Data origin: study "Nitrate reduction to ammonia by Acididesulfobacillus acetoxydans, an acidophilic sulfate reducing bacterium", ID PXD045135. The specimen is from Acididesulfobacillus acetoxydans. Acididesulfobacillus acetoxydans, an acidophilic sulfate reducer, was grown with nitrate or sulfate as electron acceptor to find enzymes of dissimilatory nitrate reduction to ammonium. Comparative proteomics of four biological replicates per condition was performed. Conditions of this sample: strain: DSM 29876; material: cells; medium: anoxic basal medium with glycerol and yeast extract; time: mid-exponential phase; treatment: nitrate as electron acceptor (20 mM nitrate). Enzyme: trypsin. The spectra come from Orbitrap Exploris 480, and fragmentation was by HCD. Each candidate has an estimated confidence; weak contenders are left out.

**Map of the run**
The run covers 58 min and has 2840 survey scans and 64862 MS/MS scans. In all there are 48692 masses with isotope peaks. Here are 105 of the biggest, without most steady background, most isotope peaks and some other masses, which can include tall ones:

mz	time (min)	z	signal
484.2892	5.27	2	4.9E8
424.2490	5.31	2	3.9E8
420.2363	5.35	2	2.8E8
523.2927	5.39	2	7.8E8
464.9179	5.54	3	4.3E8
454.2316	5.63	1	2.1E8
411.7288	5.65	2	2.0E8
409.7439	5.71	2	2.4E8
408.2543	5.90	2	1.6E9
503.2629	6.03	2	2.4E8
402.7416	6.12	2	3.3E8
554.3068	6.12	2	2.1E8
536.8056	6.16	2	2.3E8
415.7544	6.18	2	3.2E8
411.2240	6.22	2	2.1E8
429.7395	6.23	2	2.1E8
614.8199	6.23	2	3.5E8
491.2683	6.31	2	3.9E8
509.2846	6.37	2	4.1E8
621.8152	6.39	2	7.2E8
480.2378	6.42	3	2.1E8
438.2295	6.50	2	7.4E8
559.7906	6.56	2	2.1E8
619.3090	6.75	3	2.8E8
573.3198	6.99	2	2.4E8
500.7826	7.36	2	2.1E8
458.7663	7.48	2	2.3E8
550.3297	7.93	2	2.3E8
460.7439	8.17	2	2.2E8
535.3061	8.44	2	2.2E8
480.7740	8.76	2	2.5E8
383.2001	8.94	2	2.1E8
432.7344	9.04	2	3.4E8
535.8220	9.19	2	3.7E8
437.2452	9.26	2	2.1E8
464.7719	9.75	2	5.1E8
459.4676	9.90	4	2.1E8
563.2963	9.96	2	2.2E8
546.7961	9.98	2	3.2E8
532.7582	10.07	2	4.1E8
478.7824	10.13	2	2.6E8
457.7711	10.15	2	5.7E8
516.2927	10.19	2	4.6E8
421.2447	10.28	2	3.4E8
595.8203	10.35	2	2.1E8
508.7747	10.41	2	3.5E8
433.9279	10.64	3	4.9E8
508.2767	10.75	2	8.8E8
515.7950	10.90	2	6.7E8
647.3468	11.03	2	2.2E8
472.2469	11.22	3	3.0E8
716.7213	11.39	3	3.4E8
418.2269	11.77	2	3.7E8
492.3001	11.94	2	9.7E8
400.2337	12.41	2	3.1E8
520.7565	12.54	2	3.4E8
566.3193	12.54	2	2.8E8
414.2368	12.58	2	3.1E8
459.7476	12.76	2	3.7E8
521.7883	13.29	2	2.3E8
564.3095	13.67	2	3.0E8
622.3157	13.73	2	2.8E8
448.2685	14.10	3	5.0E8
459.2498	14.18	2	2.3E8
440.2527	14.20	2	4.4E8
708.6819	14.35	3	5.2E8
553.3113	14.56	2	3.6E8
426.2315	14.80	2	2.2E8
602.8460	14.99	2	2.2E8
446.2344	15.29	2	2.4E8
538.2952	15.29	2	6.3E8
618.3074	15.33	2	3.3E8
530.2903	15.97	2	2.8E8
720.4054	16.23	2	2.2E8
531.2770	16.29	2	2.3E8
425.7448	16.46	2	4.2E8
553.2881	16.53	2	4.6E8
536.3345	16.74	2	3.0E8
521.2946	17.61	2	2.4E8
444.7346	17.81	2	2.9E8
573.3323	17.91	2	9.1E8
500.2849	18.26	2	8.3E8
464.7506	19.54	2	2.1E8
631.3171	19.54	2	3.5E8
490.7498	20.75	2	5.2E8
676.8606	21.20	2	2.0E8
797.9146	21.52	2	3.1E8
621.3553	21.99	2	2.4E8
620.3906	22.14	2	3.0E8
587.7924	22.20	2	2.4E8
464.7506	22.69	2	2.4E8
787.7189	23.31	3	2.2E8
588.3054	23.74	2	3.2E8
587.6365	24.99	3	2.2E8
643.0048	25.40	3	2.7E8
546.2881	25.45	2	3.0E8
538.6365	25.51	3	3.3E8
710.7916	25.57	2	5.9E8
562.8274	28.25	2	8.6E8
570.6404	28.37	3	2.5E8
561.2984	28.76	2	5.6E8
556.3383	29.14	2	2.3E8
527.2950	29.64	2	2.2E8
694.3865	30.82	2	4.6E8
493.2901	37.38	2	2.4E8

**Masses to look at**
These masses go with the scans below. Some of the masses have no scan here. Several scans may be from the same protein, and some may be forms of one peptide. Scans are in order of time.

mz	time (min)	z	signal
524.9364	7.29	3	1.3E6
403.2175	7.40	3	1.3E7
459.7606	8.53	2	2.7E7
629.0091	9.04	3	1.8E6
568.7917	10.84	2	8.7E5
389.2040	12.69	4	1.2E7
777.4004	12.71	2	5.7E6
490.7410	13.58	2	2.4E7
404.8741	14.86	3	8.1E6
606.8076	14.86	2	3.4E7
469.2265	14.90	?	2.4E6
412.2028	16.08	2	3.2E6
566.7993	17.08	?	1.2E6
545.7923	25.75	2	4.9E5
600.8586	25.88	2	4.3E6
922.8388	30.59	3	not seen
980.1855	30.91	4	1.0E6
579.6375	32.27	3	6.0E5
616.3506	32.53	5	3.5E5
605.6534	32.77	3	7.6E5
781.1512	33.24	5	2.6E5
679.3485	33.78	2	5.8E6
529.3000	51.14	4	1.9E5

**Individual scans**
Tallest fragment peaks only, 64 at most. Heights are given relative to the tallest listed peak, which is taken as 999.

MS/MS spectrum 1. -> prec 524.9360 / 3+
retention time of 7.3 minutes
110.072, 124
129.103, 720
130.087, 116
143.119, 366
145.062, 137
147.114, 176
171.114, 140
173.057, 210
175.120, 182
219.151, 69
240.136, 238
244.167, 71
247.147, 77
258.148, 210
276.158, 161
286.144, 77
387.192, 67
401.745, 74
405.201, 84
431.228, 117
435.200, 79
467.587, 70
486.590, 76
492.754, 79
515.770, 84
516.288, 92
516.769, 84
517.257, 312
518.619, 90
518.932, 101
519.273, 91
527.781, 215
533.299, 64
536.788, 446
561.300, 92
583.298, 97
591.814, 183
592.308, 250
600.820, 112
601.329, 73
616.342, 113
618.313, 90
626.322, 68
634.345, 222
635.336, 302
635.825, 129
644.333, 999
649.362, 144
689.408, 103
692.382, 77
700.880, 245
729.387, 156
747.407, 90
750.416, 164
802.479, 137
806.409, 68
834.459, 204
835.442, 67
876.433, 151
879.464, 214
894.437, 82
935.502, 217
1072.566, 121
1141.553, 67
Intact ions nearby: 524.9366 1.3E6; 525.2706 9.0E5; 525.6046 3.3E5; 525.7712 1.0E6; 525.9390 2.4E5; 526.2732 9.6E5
Candidates, best first:
#1 DGLSQHTSITKEEK, 99%
Source protein: PrkA serine protein kinase C-terminal domain (DEACI_1900, A0A8S0XBH5)
What each peak is: 110.07 [imm(H)], 129.10 [y1-H2O], 130.09 [y1-NH3], 143.12 [internal-GL-CO], 145.06 [a2], 147.11 [y1], 171.11 [internal-GL], 173.06 [b2], 258.15 [a3], 276.16 [y2], 286.14 [b3], 387.19 [y3-H2O], 405.20 [y3], 467.59 [y12(3+)], 518.93 [precursor-H2O(3+)], 527.78 [y9-H2O(2+)], 533.30 [y4], 536.79 [y9(2+)], 591.81 [y10-H2O(2+)], 592.31 [y10-NH3(2+)], 600.82 [y10(2+)], 616.34 [y5-H2O], 634.35 [y5], 635.34 [y11-H2O(2+)], 635.83 [y11-NH3(2+)], 644.33 [y11(2+)], 700.88 [y12(2+)], 729.39 [y13(2+)], 834.46 [y7], 935.50 [y8], 1072.57 [y9]

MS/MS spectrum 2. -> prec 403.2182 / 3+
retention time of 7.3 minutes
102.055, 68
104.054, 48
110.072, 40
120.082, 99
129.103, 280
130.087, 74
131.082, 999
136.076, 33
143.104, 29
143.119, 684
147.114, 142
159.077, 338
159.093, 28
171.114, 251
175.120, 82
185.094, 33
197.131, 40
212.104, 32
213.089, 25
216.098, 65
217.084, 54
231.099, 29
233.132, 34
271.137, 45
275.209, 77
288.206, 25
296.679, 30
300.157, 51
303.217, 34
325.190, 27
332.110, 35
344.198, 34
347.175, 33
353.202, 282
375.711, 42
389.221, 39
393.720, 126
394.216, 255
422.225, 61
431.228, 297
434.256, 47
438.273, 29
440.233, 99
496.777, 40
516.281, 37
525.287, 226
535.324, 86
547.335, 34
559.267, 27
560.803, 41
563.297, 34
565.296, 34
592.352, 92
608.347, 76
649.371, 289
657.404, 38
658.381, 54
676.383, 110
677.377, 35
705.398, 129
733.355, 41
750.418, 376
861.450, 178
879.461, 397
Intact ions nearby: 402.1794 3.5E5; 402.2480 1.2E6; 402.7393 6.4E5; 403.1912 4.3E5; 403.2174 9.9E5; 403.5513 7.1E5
Candidates, best first:
#1 SAGIETGGPYKK, 99%
Source protein: PrkA serine protein kinase C-terminal domain (DEACI_1900, A0A8S0XBH5)
What each peak is: 102.06 [imm(E)], 129.10 [y1-H2O], 130.09 [y1-NH3], 131.08 [a2], 136.08 [imm(Y)], 143.12 [internal-GI-CO], 147.11 [y1], 159.08 [b2], 171.11 [internal-GI], 212.10 [internal-GGP], 213.09 [internal-ET-H2O], 216.10 [b3], 231.10 [internal-ET], 275.21 [y2], 296.68 [y5(2+)], 300.16 [internal-GIE], 325.19 [y6(2+)], 375.71 [y7(2+)], 389.22 [internal-PYK], 431.23 [y8-H2O(2+)], 438.27 [y3], 440.23 [y8(2+)], 496.78 [y9(2+)], 516.28 [y10-H2O(2+)], 525.29 [y10(2+)], 535.32 [y4], 559.27 [b6], 560.80 [y11(2+)], 592.35 [y5], 649.37 [y6], 750.42 [y7], 861.45 [y8-H2O], 879.46 [y8]

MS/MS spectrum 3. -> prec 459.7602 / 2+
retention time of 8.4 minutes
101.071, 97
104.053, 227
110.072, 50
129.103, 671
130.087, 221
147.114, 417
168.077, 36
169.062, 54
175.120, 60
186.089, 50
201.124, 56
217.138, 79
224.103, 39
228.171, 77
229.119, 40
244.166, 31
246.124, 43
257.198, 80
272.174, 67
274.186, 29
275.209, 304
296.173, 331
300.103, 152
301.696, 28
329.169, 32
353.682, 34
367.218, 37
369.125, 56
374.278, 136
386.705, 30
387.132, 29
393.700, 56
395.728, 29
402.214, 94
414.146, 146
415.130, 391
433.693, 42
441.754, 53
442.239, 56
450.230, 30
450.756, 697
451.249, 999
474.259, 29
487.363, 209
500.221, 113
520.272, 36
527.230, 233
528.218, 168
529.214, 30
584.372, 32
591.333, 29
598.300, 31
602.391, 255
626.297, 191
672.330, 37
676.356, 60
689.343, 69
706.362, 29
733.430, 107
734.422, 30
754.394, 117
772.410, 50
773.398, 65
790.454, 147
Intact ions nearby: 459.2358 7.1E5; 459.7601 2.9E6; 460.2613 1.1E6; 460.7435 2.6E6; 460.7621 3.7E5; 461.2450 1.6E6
Candidates, best first:
#1 QGMDLVKK, 99%
Source protein: PrkA serine protein kinase C-terminal domain (DEACI_1900, A0A8S0XBH5)
What each peak is: 101.07 [a1], 104.05 [imm(M)], 129.10 [y1-H2O], 130.09 [y1-NH3], 147.11 [y1], 168.08 [b2-H2O], 169.06 [b2-NH3], 186.09 [b2], 201.12 [internal-DL-CO], 228.17 [internal-VK], 229.12 [internal-DL], 257.20 [y2-H2O], 275.21 [y2], 300.10 [b3-NH3], 301.70 [y5(2+)], 367.22 [y6(2+)], 374.28 [y3], 386.71 [b7(2+)], 395.73 [y7(2+)], 414.15 [b4-H2O], 415.13 [b4-NH3], 450.76 [precursor-H2O(2+)], 451.25 [precursor-NH3(2+)], 487.36 [y4], 527.23 [b5-H2O], 528.22 [b5-NH3], 584.37 [y5-H2O], 602.39 [y5], 626.30 [b6-H2O], 733.43 [y6], 754.39 [b7-H2O], 772.41 [b7], 790.45 [y7]

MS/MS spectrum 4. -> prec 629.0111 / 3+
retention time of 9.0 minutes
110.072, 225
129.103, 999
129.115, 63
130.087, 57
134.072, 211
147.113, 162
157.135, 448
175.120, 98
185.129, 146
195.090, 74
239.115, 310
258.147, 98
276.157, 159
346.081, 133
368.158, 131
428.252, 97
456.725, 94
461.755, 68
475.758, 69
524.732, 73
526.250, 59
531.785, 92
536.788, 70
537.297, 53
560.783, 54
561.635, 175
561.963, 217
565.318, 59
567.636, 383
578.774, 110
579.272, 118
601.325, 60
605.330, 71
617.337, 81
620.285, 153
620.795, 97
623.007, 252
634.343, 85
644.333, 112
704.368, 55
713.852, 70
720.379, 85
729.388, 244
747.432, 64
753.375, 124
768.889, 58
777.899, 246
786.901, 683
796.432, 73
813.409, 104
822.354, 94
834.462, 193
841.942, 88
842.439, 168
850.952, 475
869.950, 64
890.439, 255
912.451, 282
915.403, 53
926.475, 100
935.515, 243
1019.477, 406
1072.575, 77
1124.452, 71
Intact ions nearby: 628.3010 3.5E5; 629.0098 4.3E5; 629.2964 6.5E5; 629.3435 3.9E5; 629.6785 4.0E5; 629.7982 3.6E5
Against scan 1, the neutral mass is about 312.23 Da heavier. The peaks in common include that scan's y2, y5, y7, y8, y9, y9(2+), y11(2+) and y13(2+).
Candidates, best first:
#1 ALKDGLSQHTSITKEEK, 99%
Source protein: PrkA serine protein kinase C-terminal domain (DEACI_1900, A0A8S0XBH5)
What each peak is: 110.07 [imm(H)], 129.10 [y1-H2O], 130.09 [y1-NH3], 147.11 [y1], 157.14 [a2], 185.13 [b2], 258.15 [y2-H2O], 276.16 [y2], 428.25 [b4], 475.76 [b9(2+)], 536.79 [y9(2+)], 567.64 [y15(3+)], 605.33 [y16(3+)], 617.34 [b12-H2O(2+)], 623.01 [precursor-H2O(3+)], 634.34 [y5], 644.33 [y11(2+)], 720.38 [y13-H2O(2+)], 729.39 [y13(2+)], 747.43 [y6], 777.90 [y14-H2O(2+)], 786.90 [y14(2+)], 796.43 [b8-NH3], 834.46 [y7], 841.94 [y15-H2O(2+)], 842.44 [y15-NH3(2+)], 850.95 [y15(2+)], 869.95 [b16(2+)], 935.52 [y8], 1072.58 [y9]
Apparently also in the isolation window: THEHNLGMYR [z=2] - 175.12 [y1], 239.12 [b2], 368.16 [b3], 526.25 [y4], 753.38 [y6], 890.44 [y7], 1019.48 [y8]

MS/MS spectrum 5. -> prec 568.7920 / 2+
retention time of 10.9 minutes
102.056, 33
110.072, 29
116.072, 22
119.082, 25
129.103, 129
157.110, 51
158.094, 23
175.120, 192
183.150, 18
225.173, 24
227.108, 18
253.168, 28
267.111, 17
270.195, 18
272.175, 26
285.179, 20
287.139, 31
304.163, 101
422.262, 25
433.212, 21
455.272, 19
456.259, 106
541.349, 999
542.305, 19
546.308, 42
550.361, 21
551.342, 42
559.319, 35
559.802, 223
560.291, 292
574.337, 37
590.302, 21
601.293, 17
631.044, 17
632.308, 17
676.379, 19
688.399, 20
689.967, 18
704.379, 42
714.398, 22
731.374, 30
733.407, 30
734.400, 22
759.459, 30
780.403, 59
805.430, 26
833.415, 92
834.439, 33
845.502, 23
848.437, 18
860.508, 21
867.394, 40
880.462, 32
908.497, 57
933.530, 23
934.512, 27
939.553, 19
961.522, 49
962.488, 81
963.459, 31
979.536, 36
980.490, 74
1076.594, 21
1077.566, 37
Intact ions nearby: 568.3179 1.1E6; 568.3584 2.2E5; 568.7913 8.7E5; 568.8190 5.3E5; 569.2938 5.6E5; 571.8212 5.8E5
Candidates, best first:
#1 RIAFSEEER, 99%
Source protein: PrkA serine protein kinase C-terminal domain (DEACI_1900, A0A8S0XBH5)
What each peak is: 102.06 [imm(E)], 157.11 [y1-H2O], 158.09 [y1-NH3], 175.12 [y1], 253.17 [b2-NH3], 270.20 [b2], 287.14 [y2-NH3], 304.16 [y2], 433.21 [y3], 560.29 [precursor-NH3(2+)], 704.38 [b6], 805.43 [a7], 833.42 [b7], 867.39 [y7], 963.46 [y8-NH3], 980.49 [y8]
Apparently also in the isolation window: RVTYGVGVER [z=2] - 676.38 [b6], 733.41 [b7], 880.46 [y8], 961.52 [b9], 979.54 [y9]

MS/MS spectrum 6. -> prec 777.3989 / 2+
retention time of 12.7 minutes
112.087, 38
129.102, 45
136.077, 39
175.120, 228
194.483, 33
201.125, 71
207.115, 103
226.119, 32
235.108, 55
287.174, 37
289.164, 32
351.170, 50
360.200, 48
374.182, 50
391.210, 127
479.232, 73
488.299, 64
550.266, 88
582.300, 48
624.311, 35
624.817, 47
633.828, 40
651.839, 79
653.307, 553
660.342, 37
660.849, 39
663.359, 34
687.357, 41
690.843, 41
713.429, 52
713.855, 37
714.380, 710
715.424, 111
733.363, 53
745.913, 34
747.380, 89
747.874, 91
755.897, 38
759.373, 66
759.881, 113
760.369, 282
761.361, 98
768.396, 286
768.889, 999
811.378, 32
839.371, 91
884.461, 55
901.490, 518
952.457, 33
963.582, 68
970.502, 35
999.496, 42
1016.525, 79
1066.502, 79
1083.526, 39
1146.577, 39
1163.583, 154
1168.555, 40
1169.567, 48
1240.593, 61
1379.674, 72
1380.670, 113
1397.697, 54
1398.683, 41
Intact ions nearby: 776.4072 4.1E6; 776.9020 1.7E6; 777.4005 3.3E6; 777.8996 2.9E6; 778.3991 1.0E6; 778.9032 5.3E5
Candidates, best first:
#1 AYRFDGELNKANR, 99%
Source protein: PrkA serine protein kinase C-terminal domain (DEACI_1900, A0A8S0XBH5)
What each peak is: 112.09 [imm(R-NH3)], 136.08 [imm(Y)], 175.12 [y1], 207.12 [a2], 235.11 [b2], 289.16 [y2], 360.20 [y3], 374.18 [b3-NH3], 391.21 [b3], 488.30 [y4], 582.30 [y10(2+)], 624.31 [b11-H2O(2+)], 624.82 [b11-H2O(2+) M+1], 651.84 [y11-NH3(2+)], 653.31 [b5], 660.34 [y11(2+)], 660.85 [y11(2+) M+1], 715.42 [y6], 733.36 [y12-NH3(2+)], 768.40 [precursor-H2O(2+)], 768.89 [precursor-NH3(2+)], 811.38 [a7], 839.37 [b7], 884.46 [y8-NH3], 901.49 [y8], 952.46 [b8], 999.50 [y9-NH3], 1016.53 [y9], 1066.50 [b9], 1163.58 [y10], 1379.67 [b12], 1380.67 [b12 M+1]

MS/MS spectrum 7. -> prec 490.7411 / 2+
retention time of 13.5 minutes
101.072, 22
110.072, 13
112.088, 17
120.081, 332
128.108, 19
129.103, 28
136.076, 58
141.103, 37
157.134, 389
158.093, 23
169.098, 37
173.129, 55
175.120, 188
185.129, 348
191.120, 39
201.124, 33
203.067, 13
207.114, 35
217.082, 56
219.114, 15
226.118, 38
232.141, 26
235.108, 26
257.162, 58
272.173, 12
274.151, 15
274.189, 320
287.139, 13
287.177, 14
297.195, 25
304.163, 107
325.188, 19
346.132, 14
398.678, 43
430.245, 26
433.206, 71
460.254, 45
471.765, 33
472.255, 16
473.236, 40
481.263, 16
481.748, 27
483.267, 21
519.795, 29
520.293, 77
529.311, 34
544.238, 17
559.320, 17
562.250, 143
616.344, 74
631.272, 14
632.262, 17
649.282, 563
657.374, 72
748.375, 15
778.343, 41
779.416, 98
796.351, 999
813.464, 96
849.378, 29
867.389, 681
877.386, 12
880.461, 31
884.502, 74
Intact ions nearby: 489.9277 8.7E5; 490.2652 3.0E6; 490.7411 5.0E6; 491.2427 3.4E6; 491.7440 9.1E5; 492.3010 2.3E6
Against scan 5, this peptide measures about 156.10 Da lighter. Recurring here: that scan's y1, y2, y3 and y7.
Candidates, best first:
#1 IAFSEEER, 99%
Source protein: PrkA serine protein kinase C-terminal domain (DEACI_1900, A0A8S0XBH5)
What each peak is: 112.09 [imm(R-NH3)], 120.08 [imm(F)], 157.13 [a2], 158.09 [y1-NH3], 175.12 [y1], 185.13 [b2], 191.12 [internal-AF-CO], 207.11 [internal-FS-CO], 217.08 [internal-SE], 219.11 [internal-AF], 235.11 [internal-FS], 287.14 [y2-NH3], 304.16 [y2], 398.68 [y6(2+)], 433.21 [y3], 544.24 [y4-H2O], 562.25 [y4], 631.27 [y5-H2O], 649.28 [y5], 778.34 [y6-H2O], 796.35 [y6], 849.38 [y7-H2O], 867.39 [y7]
Apparently also in the isolation window: VTYGVGVER [z=2] - 201.12 [b2], 460.25 [y4], 559.32 [y5], 616.34 [y6], 880.46 [y8]

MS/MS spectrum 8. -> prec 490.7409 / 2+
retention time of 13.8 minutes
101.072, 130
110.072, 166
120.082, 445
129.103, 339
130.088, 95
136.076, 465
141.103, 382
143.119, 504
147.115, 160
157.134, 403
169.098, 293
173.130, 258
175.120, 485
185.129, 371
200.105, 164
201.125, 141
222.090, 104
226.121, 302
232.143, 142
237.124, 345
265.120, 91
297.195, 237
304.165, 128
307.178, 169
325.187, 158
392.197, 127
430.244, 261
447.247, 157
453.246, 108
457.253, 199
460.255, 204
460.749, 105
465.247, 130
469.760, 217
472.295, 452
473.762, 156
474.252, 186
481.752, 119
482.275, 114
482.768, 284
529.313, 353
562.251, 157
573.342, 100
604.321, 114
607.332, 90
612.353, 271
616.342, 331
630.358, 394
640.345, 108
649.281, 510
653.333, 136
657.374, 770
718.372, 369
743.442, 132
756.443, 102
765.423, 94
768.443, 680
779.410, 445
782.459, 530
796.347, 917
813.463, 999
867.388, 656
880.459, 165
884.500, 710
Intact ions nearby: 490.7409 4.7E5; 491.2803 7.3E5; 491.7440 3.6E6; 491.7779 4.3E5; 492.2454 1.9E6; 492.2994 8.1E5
Same precursor as scan 7 and at about the same time. Shared peaks include that scan's b2, y1, y2, y4, y5, y6 and y7.
Candidates, best first:
#1 IAFSEEER, 99%
Source protein: PrkA serine protein kinase C-terminal domain (DEACI_1900, A0A8S0XBH5)
What each peak is: 120.08 [imm(F)], 157.13 [a2], 175.12 [y1], 185.13 [b2], 304.17 [y2], 562.25 [y4], 649.28 [y5], 796.35 [y6], 867.39 [y7]
Apparently also in the isolation window: VTYGVGVER [z=2] - 201.13 [b2], 460.26 [y4], 616.34 [y6], 779.41 [y7], 880.46 [y8]

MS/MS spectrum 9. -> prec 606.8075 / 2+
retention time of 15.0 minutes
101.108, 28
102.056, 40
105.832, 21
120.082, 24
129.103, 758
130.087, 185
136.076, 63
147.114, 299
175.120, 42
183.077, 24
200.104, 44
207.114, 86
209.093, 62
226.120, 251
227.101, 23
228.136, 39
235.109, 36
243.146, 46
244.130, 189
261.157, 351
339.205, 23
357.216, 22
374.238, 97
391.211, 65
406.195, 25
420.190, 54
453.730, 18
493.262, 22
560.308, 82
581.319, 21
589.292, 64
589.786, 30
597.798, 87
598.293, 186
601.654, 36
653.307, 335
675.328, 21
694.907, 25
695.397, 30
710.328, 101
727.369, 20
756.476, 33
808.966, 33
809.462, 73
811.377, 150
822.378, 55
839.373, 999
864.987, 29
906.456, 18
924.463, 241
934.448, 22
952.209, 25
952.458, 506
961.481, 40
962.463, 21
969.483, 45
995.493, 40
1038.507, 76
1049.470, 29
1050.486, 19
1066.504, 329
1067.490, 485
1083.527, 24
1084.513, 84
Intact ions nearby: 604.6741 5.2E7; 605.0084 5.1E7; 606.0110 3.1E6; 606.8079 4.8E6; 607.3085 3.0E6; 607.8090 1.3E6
Against scan 6, this peptide measures about 341.18 Da lighter. Recurring here: scan 6's b2, b3, b5, b7, b8 and b9. Moved by the same mass: that scan's y4 to 147.11 (y1 here), y6 to 374.24 (y3 here), y8 to 560.31 (y5 here), y9 to 675.33 (y6 here).
Candidates, best first:
#1 AYRFDGELNK, 99%
Source protein: PrkA serine protein kinase C-terminal domain (DEACI_1900, A0A8S0XBH5)
What each peak is: 101.11 [imm(K)], 102.06 [imm(E)], 120.08 [imm(F)], 129.10 [y1-H2O], 130.09 [y1-NH3], 136.08 [imm(Y)], 147.11 [y1], 207.11 [a2], 228.14 [internal-LN], 235.11 [b2], 243.15 [y2-H2O], 244.13 [y2-NH3], 261.16 [y2], 357.22 [y3-NH3], 374.24 [y3], 391.21 [b3], 420.19 [b7(2+)], 560.31 [y5], 597.80 [precursor-H2O(2+)], 598.29 [precursor-NH3(2+)], 653.31 [b5], 675.33 [y6], 710.33 [b6], 811.38 [a7], 839.37 [b7], 924.46 [a8], 934.45 [b8-H2O], 952.46 [b8], 961.48 [y8-NH3], 1038.51 [a9], 1049.47 [b9-NH3], 1066.50 [b9]

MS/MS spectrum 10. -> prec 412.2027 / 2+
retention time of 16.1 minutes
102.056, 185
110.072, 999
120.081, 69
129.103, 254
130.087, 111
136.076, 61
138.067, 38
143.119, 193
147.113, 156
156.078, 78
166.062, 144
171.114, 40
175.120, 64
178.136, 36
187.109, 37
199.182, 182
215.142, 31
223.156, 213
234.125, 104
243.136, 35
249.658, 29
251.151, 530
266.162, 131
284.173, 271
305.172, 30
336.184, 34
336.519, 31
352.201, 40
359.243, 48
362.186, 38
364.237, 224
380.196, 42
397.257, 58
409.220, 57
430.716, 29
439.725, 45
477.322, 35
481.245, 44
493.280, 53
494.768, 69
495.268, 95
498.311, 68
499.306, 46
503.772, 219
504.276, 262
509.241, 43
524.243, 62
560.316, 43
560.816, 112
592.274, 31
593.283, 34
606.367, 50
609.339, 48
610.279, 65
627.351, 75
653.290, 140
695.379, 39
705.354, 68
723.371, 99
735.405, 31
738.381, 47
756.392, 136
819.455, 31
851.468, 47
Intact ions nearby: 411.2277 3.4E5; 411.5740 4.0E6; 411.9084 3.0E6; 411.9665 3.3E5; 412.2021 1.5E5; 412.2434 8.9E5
Candidates, best first:
#1 GLEDFSR, 90%
Source protein: PrkA serine protein kinase C-terminal domain (DEACI_1900, A0A8S0XBH5)
What each peak is: 102.06 [imm(E)], 120.08 [imm(F)], 143.12 [a2], 171.11 [b2], 175.12 [y1], 409.22 [y3], 524.24 [y4], 653.29 [y5]
Apparently also in the isolation window: LLHLEETLHK [z=3] - 147.11 [y1], 284.17 [y2], 364.24 [b3], 397.26 [y3], 477.32 [b4], 627.35 [y5], 735.41 [b6], 756.39 [y6]

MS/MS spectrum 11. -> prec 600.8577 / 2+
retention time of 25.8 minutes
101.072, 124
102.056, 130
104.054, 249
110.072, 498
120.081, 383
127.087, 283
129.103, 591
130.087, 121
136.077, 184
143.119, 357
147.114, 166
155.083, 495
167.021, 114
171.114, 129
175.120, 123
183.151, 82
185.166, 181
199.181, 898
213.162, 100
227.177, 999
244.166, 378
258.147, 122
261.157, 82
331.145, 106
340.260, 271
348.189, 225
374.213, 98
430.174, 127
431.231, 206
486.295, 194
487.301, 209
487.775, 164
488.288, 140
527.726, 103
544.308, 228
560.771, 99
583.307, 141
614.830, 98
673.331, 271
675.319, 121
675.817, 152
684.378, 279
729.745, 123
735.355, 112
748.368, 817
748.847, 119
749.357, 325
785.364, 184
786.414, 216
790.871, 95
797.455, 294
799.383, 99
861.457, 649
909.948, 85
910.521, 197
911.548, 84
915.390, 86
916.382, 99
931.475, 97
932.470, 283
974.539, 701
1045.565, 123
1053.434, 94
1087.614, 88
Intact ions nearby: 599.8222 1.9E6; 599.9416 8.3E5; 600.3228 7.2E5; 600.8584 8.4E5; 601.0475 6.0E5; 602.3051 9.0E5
Candidates, best first:
#1 ILLLM(ox)GPVSGGK, 99%
Source protein: PrkA serine protein kinase C-terminal domain (DEACI_1900, A0A8S0XBH5)
What each peak is: 104.05 [imm(M)], 129.10 [y1-H2O], 130.09 [y1-NH3], 147.11 [y1], 199.18 [a2], 227.18 [b2], 261.16 [y3], 340.26 [b3], 348.19 [y4], 374.21 [internal-LLM(ox)], 431.23 [y9(2+)], 487.78 [y10(2+)], 544.31 [y6], 748.37 [y8], 797.46 [y9-CH4SO], 861.46 [y9], 974.54 [y10], 1087.61 [y11]

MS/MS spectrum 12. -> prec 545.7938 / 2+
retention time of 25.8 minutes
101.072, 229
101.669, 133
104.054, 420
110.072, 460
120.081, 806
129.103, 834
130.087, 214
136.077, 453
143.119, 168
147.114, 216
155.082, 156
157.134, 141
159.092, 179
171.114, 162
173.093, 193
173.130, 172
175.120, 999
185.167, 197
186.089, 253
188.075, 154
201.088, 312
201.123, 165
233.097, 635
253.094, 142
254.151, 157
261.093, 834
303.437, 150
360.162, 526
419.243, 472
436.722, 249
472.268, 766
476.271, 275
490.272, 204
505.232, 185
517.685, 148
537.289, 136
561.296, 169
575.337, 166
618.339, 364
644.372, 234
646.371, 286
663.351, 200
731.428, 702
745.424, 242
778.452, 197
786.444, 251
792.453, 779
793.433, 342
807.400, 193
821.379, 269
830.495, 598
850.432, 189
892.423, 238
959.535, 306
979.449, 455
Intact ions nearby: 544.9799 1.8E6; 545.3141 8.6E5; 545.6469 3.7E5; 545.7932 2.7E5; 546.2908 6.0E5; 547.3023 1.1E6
Candidates, best first:
#1 MEVIQW(ox)LR, 75%
Source protein: PrkA serine protein kinase C-terminal domain (DEACI_1900, A0A8S0XBH5), if the peptide is right
What each peak is: 101.07 [imm(Q)], 104.05 [imm(M)], 159.09 [imm(W)], 175.12 [y1], 233.10 [a2], 261.09 [b2], 360.16 [b3], 472.27 [y3-H2O], 618.34 [y4], 731.43 [y5], 830.50 [y6], 959.54 [y7]

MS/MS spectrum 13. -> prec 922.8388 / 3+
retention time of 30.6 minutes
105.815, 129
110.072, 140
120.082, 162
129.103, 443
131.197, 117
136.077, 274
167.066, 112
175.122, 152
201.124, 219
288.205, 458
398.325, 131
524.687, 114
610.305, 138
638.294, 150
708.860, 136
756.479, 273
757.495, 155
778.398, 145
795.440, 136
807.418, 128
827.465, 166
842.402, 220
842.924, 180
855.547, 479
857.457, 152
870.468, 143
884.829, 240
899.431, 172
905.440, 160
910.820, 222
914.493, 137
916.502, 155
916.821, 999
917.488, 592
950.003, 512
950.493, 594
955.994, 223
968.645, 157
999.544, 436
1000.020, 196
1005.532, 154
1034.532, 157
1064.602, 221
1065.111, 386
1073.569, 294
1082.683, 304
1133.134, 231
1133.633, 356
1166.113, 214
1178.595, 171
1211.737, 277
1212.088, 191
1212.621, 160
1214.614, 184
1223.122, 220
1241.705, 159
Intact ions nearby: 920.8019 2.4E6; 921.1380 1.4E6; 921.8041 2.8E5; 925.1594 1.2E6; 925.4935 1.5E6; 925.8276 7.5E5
Candidates, best first:
#1 DGLSQHTSITKEEKENLVNLIAVAR via the M+1 peak, 90%
Source protein: PrkA serine protein kinase C-terminal domain (DEACI_1900, A0A8S0XBH5)
What each peak is: 110.07 [imm(H)], 175.12 [y1], 638.29 [b6], 756.48 [y7], 827.47 [y22(3+)], 842.40 [b15(2+)], 855.55 [y8], 899.43 [b16(2+)], 916.50 [precursor-H2O(3+)], 916.82 [precursor-NH3(3+)], 955.99 [b17(2+)], 968.65 [y9], 1005.53 [b18(2+)], 1064.60 [y19(2+)], 1065.11 [y19(2+) M+1], 1082.68 [y10], 1133.13 [y20(2+)], 1133.63 [y20(2+) M+1], 1211.74 [y11]

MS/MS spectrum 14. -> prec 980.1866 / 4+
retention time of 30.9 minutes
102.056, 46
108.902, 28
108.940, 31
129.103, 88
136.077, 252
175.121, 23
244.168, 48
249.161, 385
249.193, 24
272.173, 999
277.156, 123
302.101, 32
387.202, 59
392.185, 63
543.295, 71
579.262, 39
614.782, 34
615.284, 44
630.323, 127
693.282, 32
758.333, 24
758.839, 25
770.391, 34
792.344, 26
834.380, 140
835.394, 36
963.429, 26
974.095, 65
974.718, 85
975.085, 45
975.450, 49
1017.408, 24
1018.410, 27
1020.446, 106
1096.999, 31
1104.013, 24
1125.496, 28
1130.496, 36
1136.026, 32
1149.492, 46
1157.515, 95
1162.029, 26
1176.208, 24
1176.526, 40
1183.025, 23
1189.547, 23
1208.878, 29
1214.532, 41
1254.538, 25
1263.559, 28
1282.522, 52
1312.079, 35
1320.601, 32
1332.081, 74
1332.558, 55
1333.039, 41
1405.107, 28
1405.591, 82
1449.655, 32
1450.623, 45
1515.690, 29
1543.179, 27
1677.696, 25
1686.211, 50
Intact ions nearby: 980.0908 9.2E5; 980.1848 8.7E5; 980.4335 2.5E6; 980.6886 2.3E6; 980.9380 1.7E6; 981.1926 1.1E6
Candidates, best first:
#1 LYDGEDVEGFNQKDLKDLMQEGDEEGEGM(ox)SGVDPR, 90%
Source protein: PrkA serine protein kinase C-terminal domain (DEACI_1900, A0A8S0XBH5)
What each peak is: 102.06 [imm(E)], 136.08 [imm(Y)], 175.12 [y1], 249.16 [a2], 272.17 [y2], 277.16 [b2], 302.10 [internal-DGE], 387.20 [y3], 392.19 [b3], 543.30 [y5], 630.32 [y6], 693.28 [b6], 770.39 [y8-CH4SO], 792.34 [b7], 834.38 [y8], 963.43 [y9], 975.45 [b17-NH3(2+)], 1020.45 [y10], 1125.50 [b10], 1149.49 [y11], 1176.21 [y32(3+)], 1214.53 [y33(3+)], 1312.08 [b23-NH3(2+)], 1320.60 [b23(2+)], 1449.66 [b25(2+)]

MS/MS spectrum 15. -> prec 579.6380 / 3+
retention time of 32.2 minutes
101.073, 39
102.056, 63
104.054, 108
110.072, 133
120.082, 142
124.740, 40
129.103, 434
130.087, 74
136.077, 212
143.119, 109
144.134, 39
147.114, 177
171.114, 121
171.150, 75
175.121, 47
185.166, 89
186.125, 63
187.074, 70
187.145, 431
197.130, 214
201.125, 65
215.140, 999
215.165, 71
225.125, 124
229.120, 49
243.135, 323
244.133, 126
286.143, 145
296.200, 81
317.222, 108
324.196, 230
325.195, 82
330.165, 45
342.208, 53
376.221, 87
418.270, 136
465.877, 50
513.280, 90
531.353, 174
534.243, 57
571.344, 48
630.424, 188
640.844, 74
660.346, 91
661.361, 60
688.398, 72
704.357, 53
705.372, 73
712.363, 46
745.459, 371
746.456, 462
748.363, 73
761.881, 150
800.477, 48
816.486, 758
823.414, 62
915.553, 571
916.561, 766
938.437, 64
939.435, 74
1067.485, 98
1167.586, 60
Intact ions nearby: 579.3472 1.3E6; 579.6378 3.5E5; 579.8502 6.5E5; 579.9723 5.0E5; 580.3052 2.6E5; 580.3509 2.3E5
Candidates, best first:
#1 TLDKLVEDYFHSAAK, 99%
Source protein: PrkA serine protein kinase C-terminal domain (DEACI_1900, A0A8S0XBH5)
What each peak is: 102.06 [imm(E)], 110.07 [imm(H)], 120.08 [imm(F)], 129.10 [y1-H2O], 130.09 [y1-NH3], 136.08 [imm(Y)], 147.11 [y1], 187.15 [a2], 197.13 [b2-H2O], 201.13 [y2-NH3], 215.14 [b2], 330.17 [b3], 376.22 [y4], 513.28 [y5], 534.24 [y9(2+)], 571.34 [b5], 660.35 [y6], 704.36 [y12(2+)], 761.88 [y13(2+)], 823.41 [y7], 938.44 [y8], 939.44 [y8 M+1], 1067.49 [y9]

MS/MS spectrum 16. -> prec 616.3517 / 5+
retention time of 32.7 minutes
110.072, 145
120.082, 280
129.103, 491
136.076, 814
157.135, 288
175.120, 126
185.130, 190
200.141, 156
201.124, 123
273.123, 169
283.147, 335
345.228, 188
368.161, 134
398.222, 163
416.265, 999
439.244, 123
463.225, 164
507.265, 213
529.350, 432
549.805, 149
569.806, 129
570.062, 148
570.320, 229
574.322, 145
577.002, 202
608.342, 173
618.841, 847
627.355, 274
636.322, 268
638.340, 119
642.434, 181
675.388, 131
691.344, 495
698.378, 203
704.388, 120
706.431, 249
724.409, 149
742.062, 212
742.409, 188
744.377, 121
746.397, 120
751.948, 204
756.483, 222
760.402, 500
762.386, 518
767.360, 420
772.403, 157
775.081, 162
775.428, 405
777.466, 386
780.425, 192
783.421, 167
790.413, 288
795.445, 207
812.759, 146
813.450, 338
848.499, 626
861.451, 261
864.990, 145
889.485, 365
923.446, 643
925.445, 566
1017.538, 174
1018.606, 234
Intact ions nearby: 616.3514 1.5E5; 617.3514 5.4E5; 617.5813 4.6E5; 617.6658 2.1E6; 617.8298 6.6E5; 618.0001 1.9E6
Candidates, best first:
#1 ALKDGLSQHTSITKEEKENLVNLIAVAR, 90%
Source protein: PrkA serine protein kinase C-terminal domain (DEACI_1900, A0A8S0XBH5)
What each peak is: 110.07 [imm(H)], 157.14 [a2], 175.12 [y1], 185.13 [b2], 345.23 [y3], 398.22 [b8-H2O(2+)], 416.27 [y4], 529.35 [y5], 569.81 [b11(2+)], 642.43 [y6], 756.48 [y7], 795.45 [b8-H2O], 812.76 [b22(3+)], 813.45 [b8], 861.45 [b16-NH3(2+)]

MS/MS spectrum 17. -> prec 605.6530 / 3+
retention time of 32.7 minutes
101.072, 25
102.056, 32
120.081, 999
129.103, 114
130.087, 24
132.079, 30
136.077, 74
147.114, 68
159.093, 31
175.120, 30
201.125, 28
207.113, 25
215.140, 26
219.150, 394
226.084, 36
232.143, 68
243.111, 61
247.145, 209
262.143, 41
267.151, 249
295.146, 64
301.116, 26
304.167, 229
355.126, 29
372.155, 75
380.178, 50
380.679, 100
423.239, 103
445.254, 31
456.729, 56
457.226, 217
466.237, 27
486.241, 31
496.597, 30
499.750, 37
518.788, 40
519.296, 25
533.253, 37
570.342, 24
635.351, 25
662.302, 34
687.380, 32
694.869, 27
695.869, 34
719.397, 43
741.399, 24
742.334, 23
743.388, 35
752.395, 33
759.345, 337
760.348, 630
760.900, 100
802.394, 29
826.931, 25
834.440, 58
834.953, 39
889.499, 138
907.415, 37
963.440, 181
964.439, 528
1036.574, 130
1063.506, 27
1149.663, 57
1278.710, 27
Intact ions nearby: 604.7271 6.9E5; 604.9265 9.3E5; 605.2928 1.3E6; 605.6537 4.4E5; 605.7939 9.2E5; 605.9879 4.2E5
Candidates, best first:
#1 FFNQELFGLDKTLDK, 99%
Source protein: PrkA serine protein kinase C-terminal domain (DEACI_1900, A0A8S0XBH5)
What each peak is: 101.07 [imm(Q)], 102.06 [imm(E)], 120.08 [imm(F)], 129.10 [y1-H2O], 130.09 [y1-NH3], 147.11 [y1], 262.14 [y2], 267.15 [a2], 295.15 [b2], 372.16 [internal-NQE], 445.25 [y8(2+)], 518.79 [y9(2+)], 694.87 [y12-H2O(2+)], 719.40 [y6], 752.40 [y13-NH3(2+)], 760.90 [y13(2+)], 834.44 [y14(2+)], 889.50 [y8], 1036.57 [y9], 1149.66 [y10], 1278.71 [y11]
Apparently also in the isolation window: FVGFPEWDGR [z=2] - 175.12 [y1], 232.14 [y2], 247.15 [b2], 304.17 [b3], 533.25 [y4], 759.35 [y6], 963.44 [y8]

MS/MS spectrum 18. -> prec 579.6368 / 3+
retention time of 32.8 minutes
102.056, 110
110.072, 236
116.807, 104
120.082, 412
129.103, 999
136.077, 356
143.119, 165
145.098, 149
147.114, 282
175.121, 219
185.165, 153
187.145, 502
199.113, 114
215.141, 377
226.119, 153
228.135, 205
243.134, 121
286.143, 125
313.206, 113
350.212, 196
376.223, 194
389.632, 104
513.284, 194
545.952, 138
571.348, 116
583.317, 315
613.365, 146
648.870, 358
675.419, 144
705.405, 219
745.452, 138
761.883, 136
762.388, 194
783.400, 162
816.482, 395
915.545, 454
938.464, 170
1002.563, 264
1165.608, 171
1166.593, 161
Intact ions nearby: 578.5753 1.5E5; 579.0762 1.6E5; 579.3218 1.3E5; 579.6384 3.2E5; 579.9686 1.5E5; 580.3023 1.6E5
Same precursor as scan 15. Shared peaks include that scan's b2, b5, y1, y4, y5 and y13(2+).
Candidates, best first:
#1 TLDKLVEDYFHSAAK, 90%
Source protein: PrkA serine protein kinase C-terminal domain (DEACI_1900, A0A8S0XBH5)
What each peak is: 102.06 [imm(E)], 110.07 [imm(H)], 120.08 [imm(F)], 129.10 [y1-H2O], 136.08 [imm(Y)], 145.10 [y3(2+)], 147.11 [y1], 187.15 [a2], 215.14 [b2], 376.22 [y4], 513.28 [y5], 545.95 [y14(3+)], 571.35 [b5], 761.88 [y13(2+)], 762.39 [y13(2+) M+1]

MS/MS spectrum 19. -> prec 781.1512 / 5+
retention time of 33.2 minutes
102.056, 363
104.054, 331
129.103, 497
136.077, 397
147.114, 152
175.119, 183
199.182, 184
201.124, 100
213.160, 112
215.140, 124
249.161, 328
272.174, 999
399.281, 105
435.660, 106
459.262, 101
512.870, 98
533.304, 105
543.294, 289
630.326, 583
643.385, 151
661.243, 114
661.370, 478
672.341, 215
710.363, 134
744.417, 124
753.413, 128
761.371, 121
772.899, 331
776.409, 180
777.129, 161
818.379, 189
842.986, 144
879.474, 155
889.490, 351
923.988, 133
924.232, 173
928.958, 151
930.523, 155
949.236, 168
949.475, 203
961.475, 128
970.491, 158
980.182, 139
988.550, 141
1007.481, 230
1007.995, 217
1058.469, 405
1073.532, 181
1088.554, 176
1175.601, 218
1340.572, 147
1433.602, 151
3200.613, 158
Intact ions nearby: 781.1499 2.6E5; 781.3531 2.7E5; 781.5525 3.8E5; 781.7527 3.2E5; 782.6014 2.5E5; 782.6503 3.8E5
Relative to scan 14, this peptide measures about 16.00 Da lighter. Recurring here: scan 14's y1, y2, y5 and y6. Moved by the same mass: scan 14's y8 to 818.38.
Candidates, best first:
#1 LYDGEDVEGFNQKDLKDLMQEGDEEGEGMSGVDPR, 60%
Source protein: PrkA serine protein kinase C-terminal domain (DEACI_1900, A0A8S0XBH5), if the peptide is right
What each peak is: 102.06 [imm(E)], 104.05 [imm(M)], 136.08 [imm(Y)], 175.12 [y1], 249.16 [a2], 272.17 [y2], 543.29 [y5], 630.33 [y6], 761.37 [y7], 818.38 [y8]

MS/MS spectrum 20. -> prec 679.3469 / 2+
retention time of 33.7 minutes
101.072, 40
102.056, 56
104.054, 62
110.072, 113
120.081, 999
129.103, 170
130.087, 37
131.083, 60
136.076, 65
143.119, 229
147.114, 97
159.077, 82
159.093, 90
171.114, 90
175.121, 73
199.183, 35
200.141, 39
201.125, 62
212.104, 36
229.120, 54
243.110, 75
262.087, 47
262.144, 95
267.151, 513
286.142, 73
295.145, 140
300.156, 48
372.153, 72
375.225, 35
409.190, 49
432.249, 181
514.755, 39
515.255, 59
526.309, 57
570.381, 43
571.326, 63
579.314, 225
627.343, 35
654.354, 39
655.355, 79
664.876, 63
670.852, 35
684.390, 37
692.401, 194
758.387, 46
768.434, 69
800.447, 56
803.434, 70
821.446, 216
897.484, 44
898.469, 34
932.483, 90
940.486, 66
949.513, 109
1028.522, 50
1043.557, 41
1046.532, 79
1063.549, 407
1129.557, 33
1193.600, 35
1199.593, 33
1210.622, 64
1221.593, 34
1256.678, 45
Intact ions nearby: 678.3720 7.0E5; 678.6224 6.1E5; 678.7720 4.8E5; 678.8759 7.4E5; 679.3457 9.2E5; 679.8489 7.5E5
Against scan 17, this peptide measures about 457.26 Da lighter. Shared peaks include that scan's b2, y1 and y2. Moved by the same mass: that scan's y8 to 432.25 (y4 here), y9 to 579.31 (y5 here), y10 to 692.40 (y6 here), y11 to 821.45 (y7 here).
Candidates, best first:
#1 FFNQELFGLDK, 99%
Source protein: PrkA serine protein kinase C-terminal domain (DEACI_1900, A0A8S0XBH5)
What each peak is: 101.07 [imm(Q)], 102.06 [imm(E)], 120.08 [imm(F)], 129.10 [y1-H2O], 130.09 [y1-NH3], 143.12 [internal-GL-CO], 147.11 [y1], 171.11 [internal-GL], 201.13 [internal-LD-CO], 229.12 [internal-LD], 243.11 [internal-NQ], 262.14 [y2], 267.15 [a2], 286.14 [internal-GLD], 295.15 [b2], 372.15 [internal-NQE], 375.23 [y3], 409.19 [b3], 432.25 [y4], 579.31 [y5], 692.40 [y6], 803.43 [y7-H2O], 821.45 [y7], 932.48 [y8-NH3], 949.51 [y8], 1046.53 [y9-NH3], 1063.55 [y9], 1193.60 [y10-NH3], 1210.62 [y10]

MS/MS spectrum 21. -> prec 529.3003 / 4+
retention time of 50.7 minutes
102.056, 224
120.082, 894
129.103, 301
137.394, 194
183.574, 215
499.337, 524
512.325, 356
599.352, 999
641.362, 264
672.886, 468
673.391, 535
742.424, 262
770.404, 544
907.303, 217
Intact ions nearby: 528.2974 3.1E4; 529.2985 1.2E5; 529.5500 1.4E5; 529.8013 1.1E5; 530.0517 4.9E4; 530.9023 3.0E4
Candidates, best first:
#1 LRLEEEFGGEVEKVPVKR, 90%
Source protein: PrkA serine protein kinase C-terminal domain (DEACI_1900, A0A8S0XBH5)
What each peak is: 102.06 [imm(E)], 120.08 [imm(F)], 499.34 [y4], 599.35 [y11(2+)], 641.36 [b5], 672.89 [y12(2+)], 673.39 [y12(2+) M+1], 770.40 [b6]

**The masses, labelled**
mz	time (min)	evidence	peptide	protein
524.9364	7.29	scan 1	DGLSQHTSITKEEK	PrkA serine protein kinase C-terminal domain (A0A8S0XBH5)
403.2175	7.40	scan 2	SAGIETGGPYKK	PrkA serine protein kinase C-terminal domain (A0A8S0XBH5)
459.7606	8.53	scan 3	QGMDLVKK	PrkA serine protein kinase C-terminal domain (A0A8S0XBH5)
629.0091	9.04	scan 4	ALKDGLSQHTSITKEEK	PrkA serine protein kinase C-terminal domain (A0A8S0XBH5)
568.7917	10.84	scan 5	RIAFSEEER	PrkA serine protein kinase C-terminal domain (A0A8S0XBH5)
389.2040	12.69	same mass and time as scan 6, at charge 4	AYRFDGELNKANR	PrkA serine protein kinase C-terminal domain (A0A8S0XBH5)
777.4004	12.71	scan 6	AYRFDGELNKANR	PrkA serine protein kinase C-terminal domain (A0A8S0XBH5)
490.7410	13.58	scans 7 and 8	IAFSEEER	PrkA serine protein kinase C-terminal domain (A0A8S0XBH5)
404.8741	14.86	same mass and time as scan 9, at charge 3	AYRFDGELNK	PrkA serine protein kinase C-terminal domain (A0A8S0XBH5)
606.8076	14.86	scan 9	AYRFDGELNK	PrkA serine protein kinase C-terminal domain (A0A8S0XBH5)
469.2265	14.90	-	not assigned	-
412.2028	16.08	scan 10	GLEDFSR	PrkA serine protein kinase C-terminal domain (A0A8S0XBH5)
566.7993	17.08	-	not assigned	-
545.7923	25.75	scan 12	MEVIQW(ox)LR (uncertain)	PrkA serine protein kinase C-terminal domain (A0A8S0XBH5), if the peptide is right
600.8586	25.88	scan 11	ILLLM(ox)GPVSGGK	PrkA serine protein kinase C-terminal domain (A0A8S0XBH5)
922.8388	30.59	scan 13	DGLSQHTSITKEEKENLVNLIAVAR via the M+1 peak	PrkA serine protein kinase C-terminal domain (A0A8S0XBH5)
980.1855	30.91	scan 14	LYDGEDVEGFNQKDLKDLMQEGDEEGEGM(ox)SGVDPR	PrkA serine protein kinase C-terminal domain (A0A8S0XBH5)
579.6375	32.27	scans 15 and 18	TLDKLVEDYFHSAAK	PrkA serine protein kinase C-terminal domain (A0A8S0XBH5)
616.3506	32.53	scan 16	ALKDGLSQHTSITKEEKENLVNLIAVAR	PrkA serine protein kinase C-terminal domain (A0A8S0XBH5)
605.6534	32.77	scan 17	FFNQELFGLDKTLDK	PrkA serine protein kinase C-terminal domain (A0A8S0XBH5)
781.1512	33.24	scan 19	LYDGEDVEGFNQKDLKDLMQEGDEEGEGMSGVDPR (uncertain)	PrkA serine protein kinase C-terminal domain (A0A8S0XBH5), if the peptide is right
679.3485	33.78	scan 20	FFNQELFGLDK	PrkA serine protein kinase C-terminal domain (A0A8S0XBH5)
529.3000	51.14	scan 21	LRLEEEFGGEVEKVPVKR	PrkA serine protein kinase C-terminal domain (A0A8S0XBH5)

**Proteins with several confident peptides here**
- Scans 1, 2, 3, 4, 5, 6, 7, 8, 9, 10, 11, 13, 14, 15, 16, 17, 18, 20 and 21: 17 peptides of PrkA serine protein kinase C-terminal domain (DEACI_1900, A0A8S0XBH5). These scans cover residues 50-61, 64-89, 97-108, 118-124, 172-197, 236-248, 370-377, 380-414 and 440-467 of its 633 residues. Scans 12 and 19 may belong here too.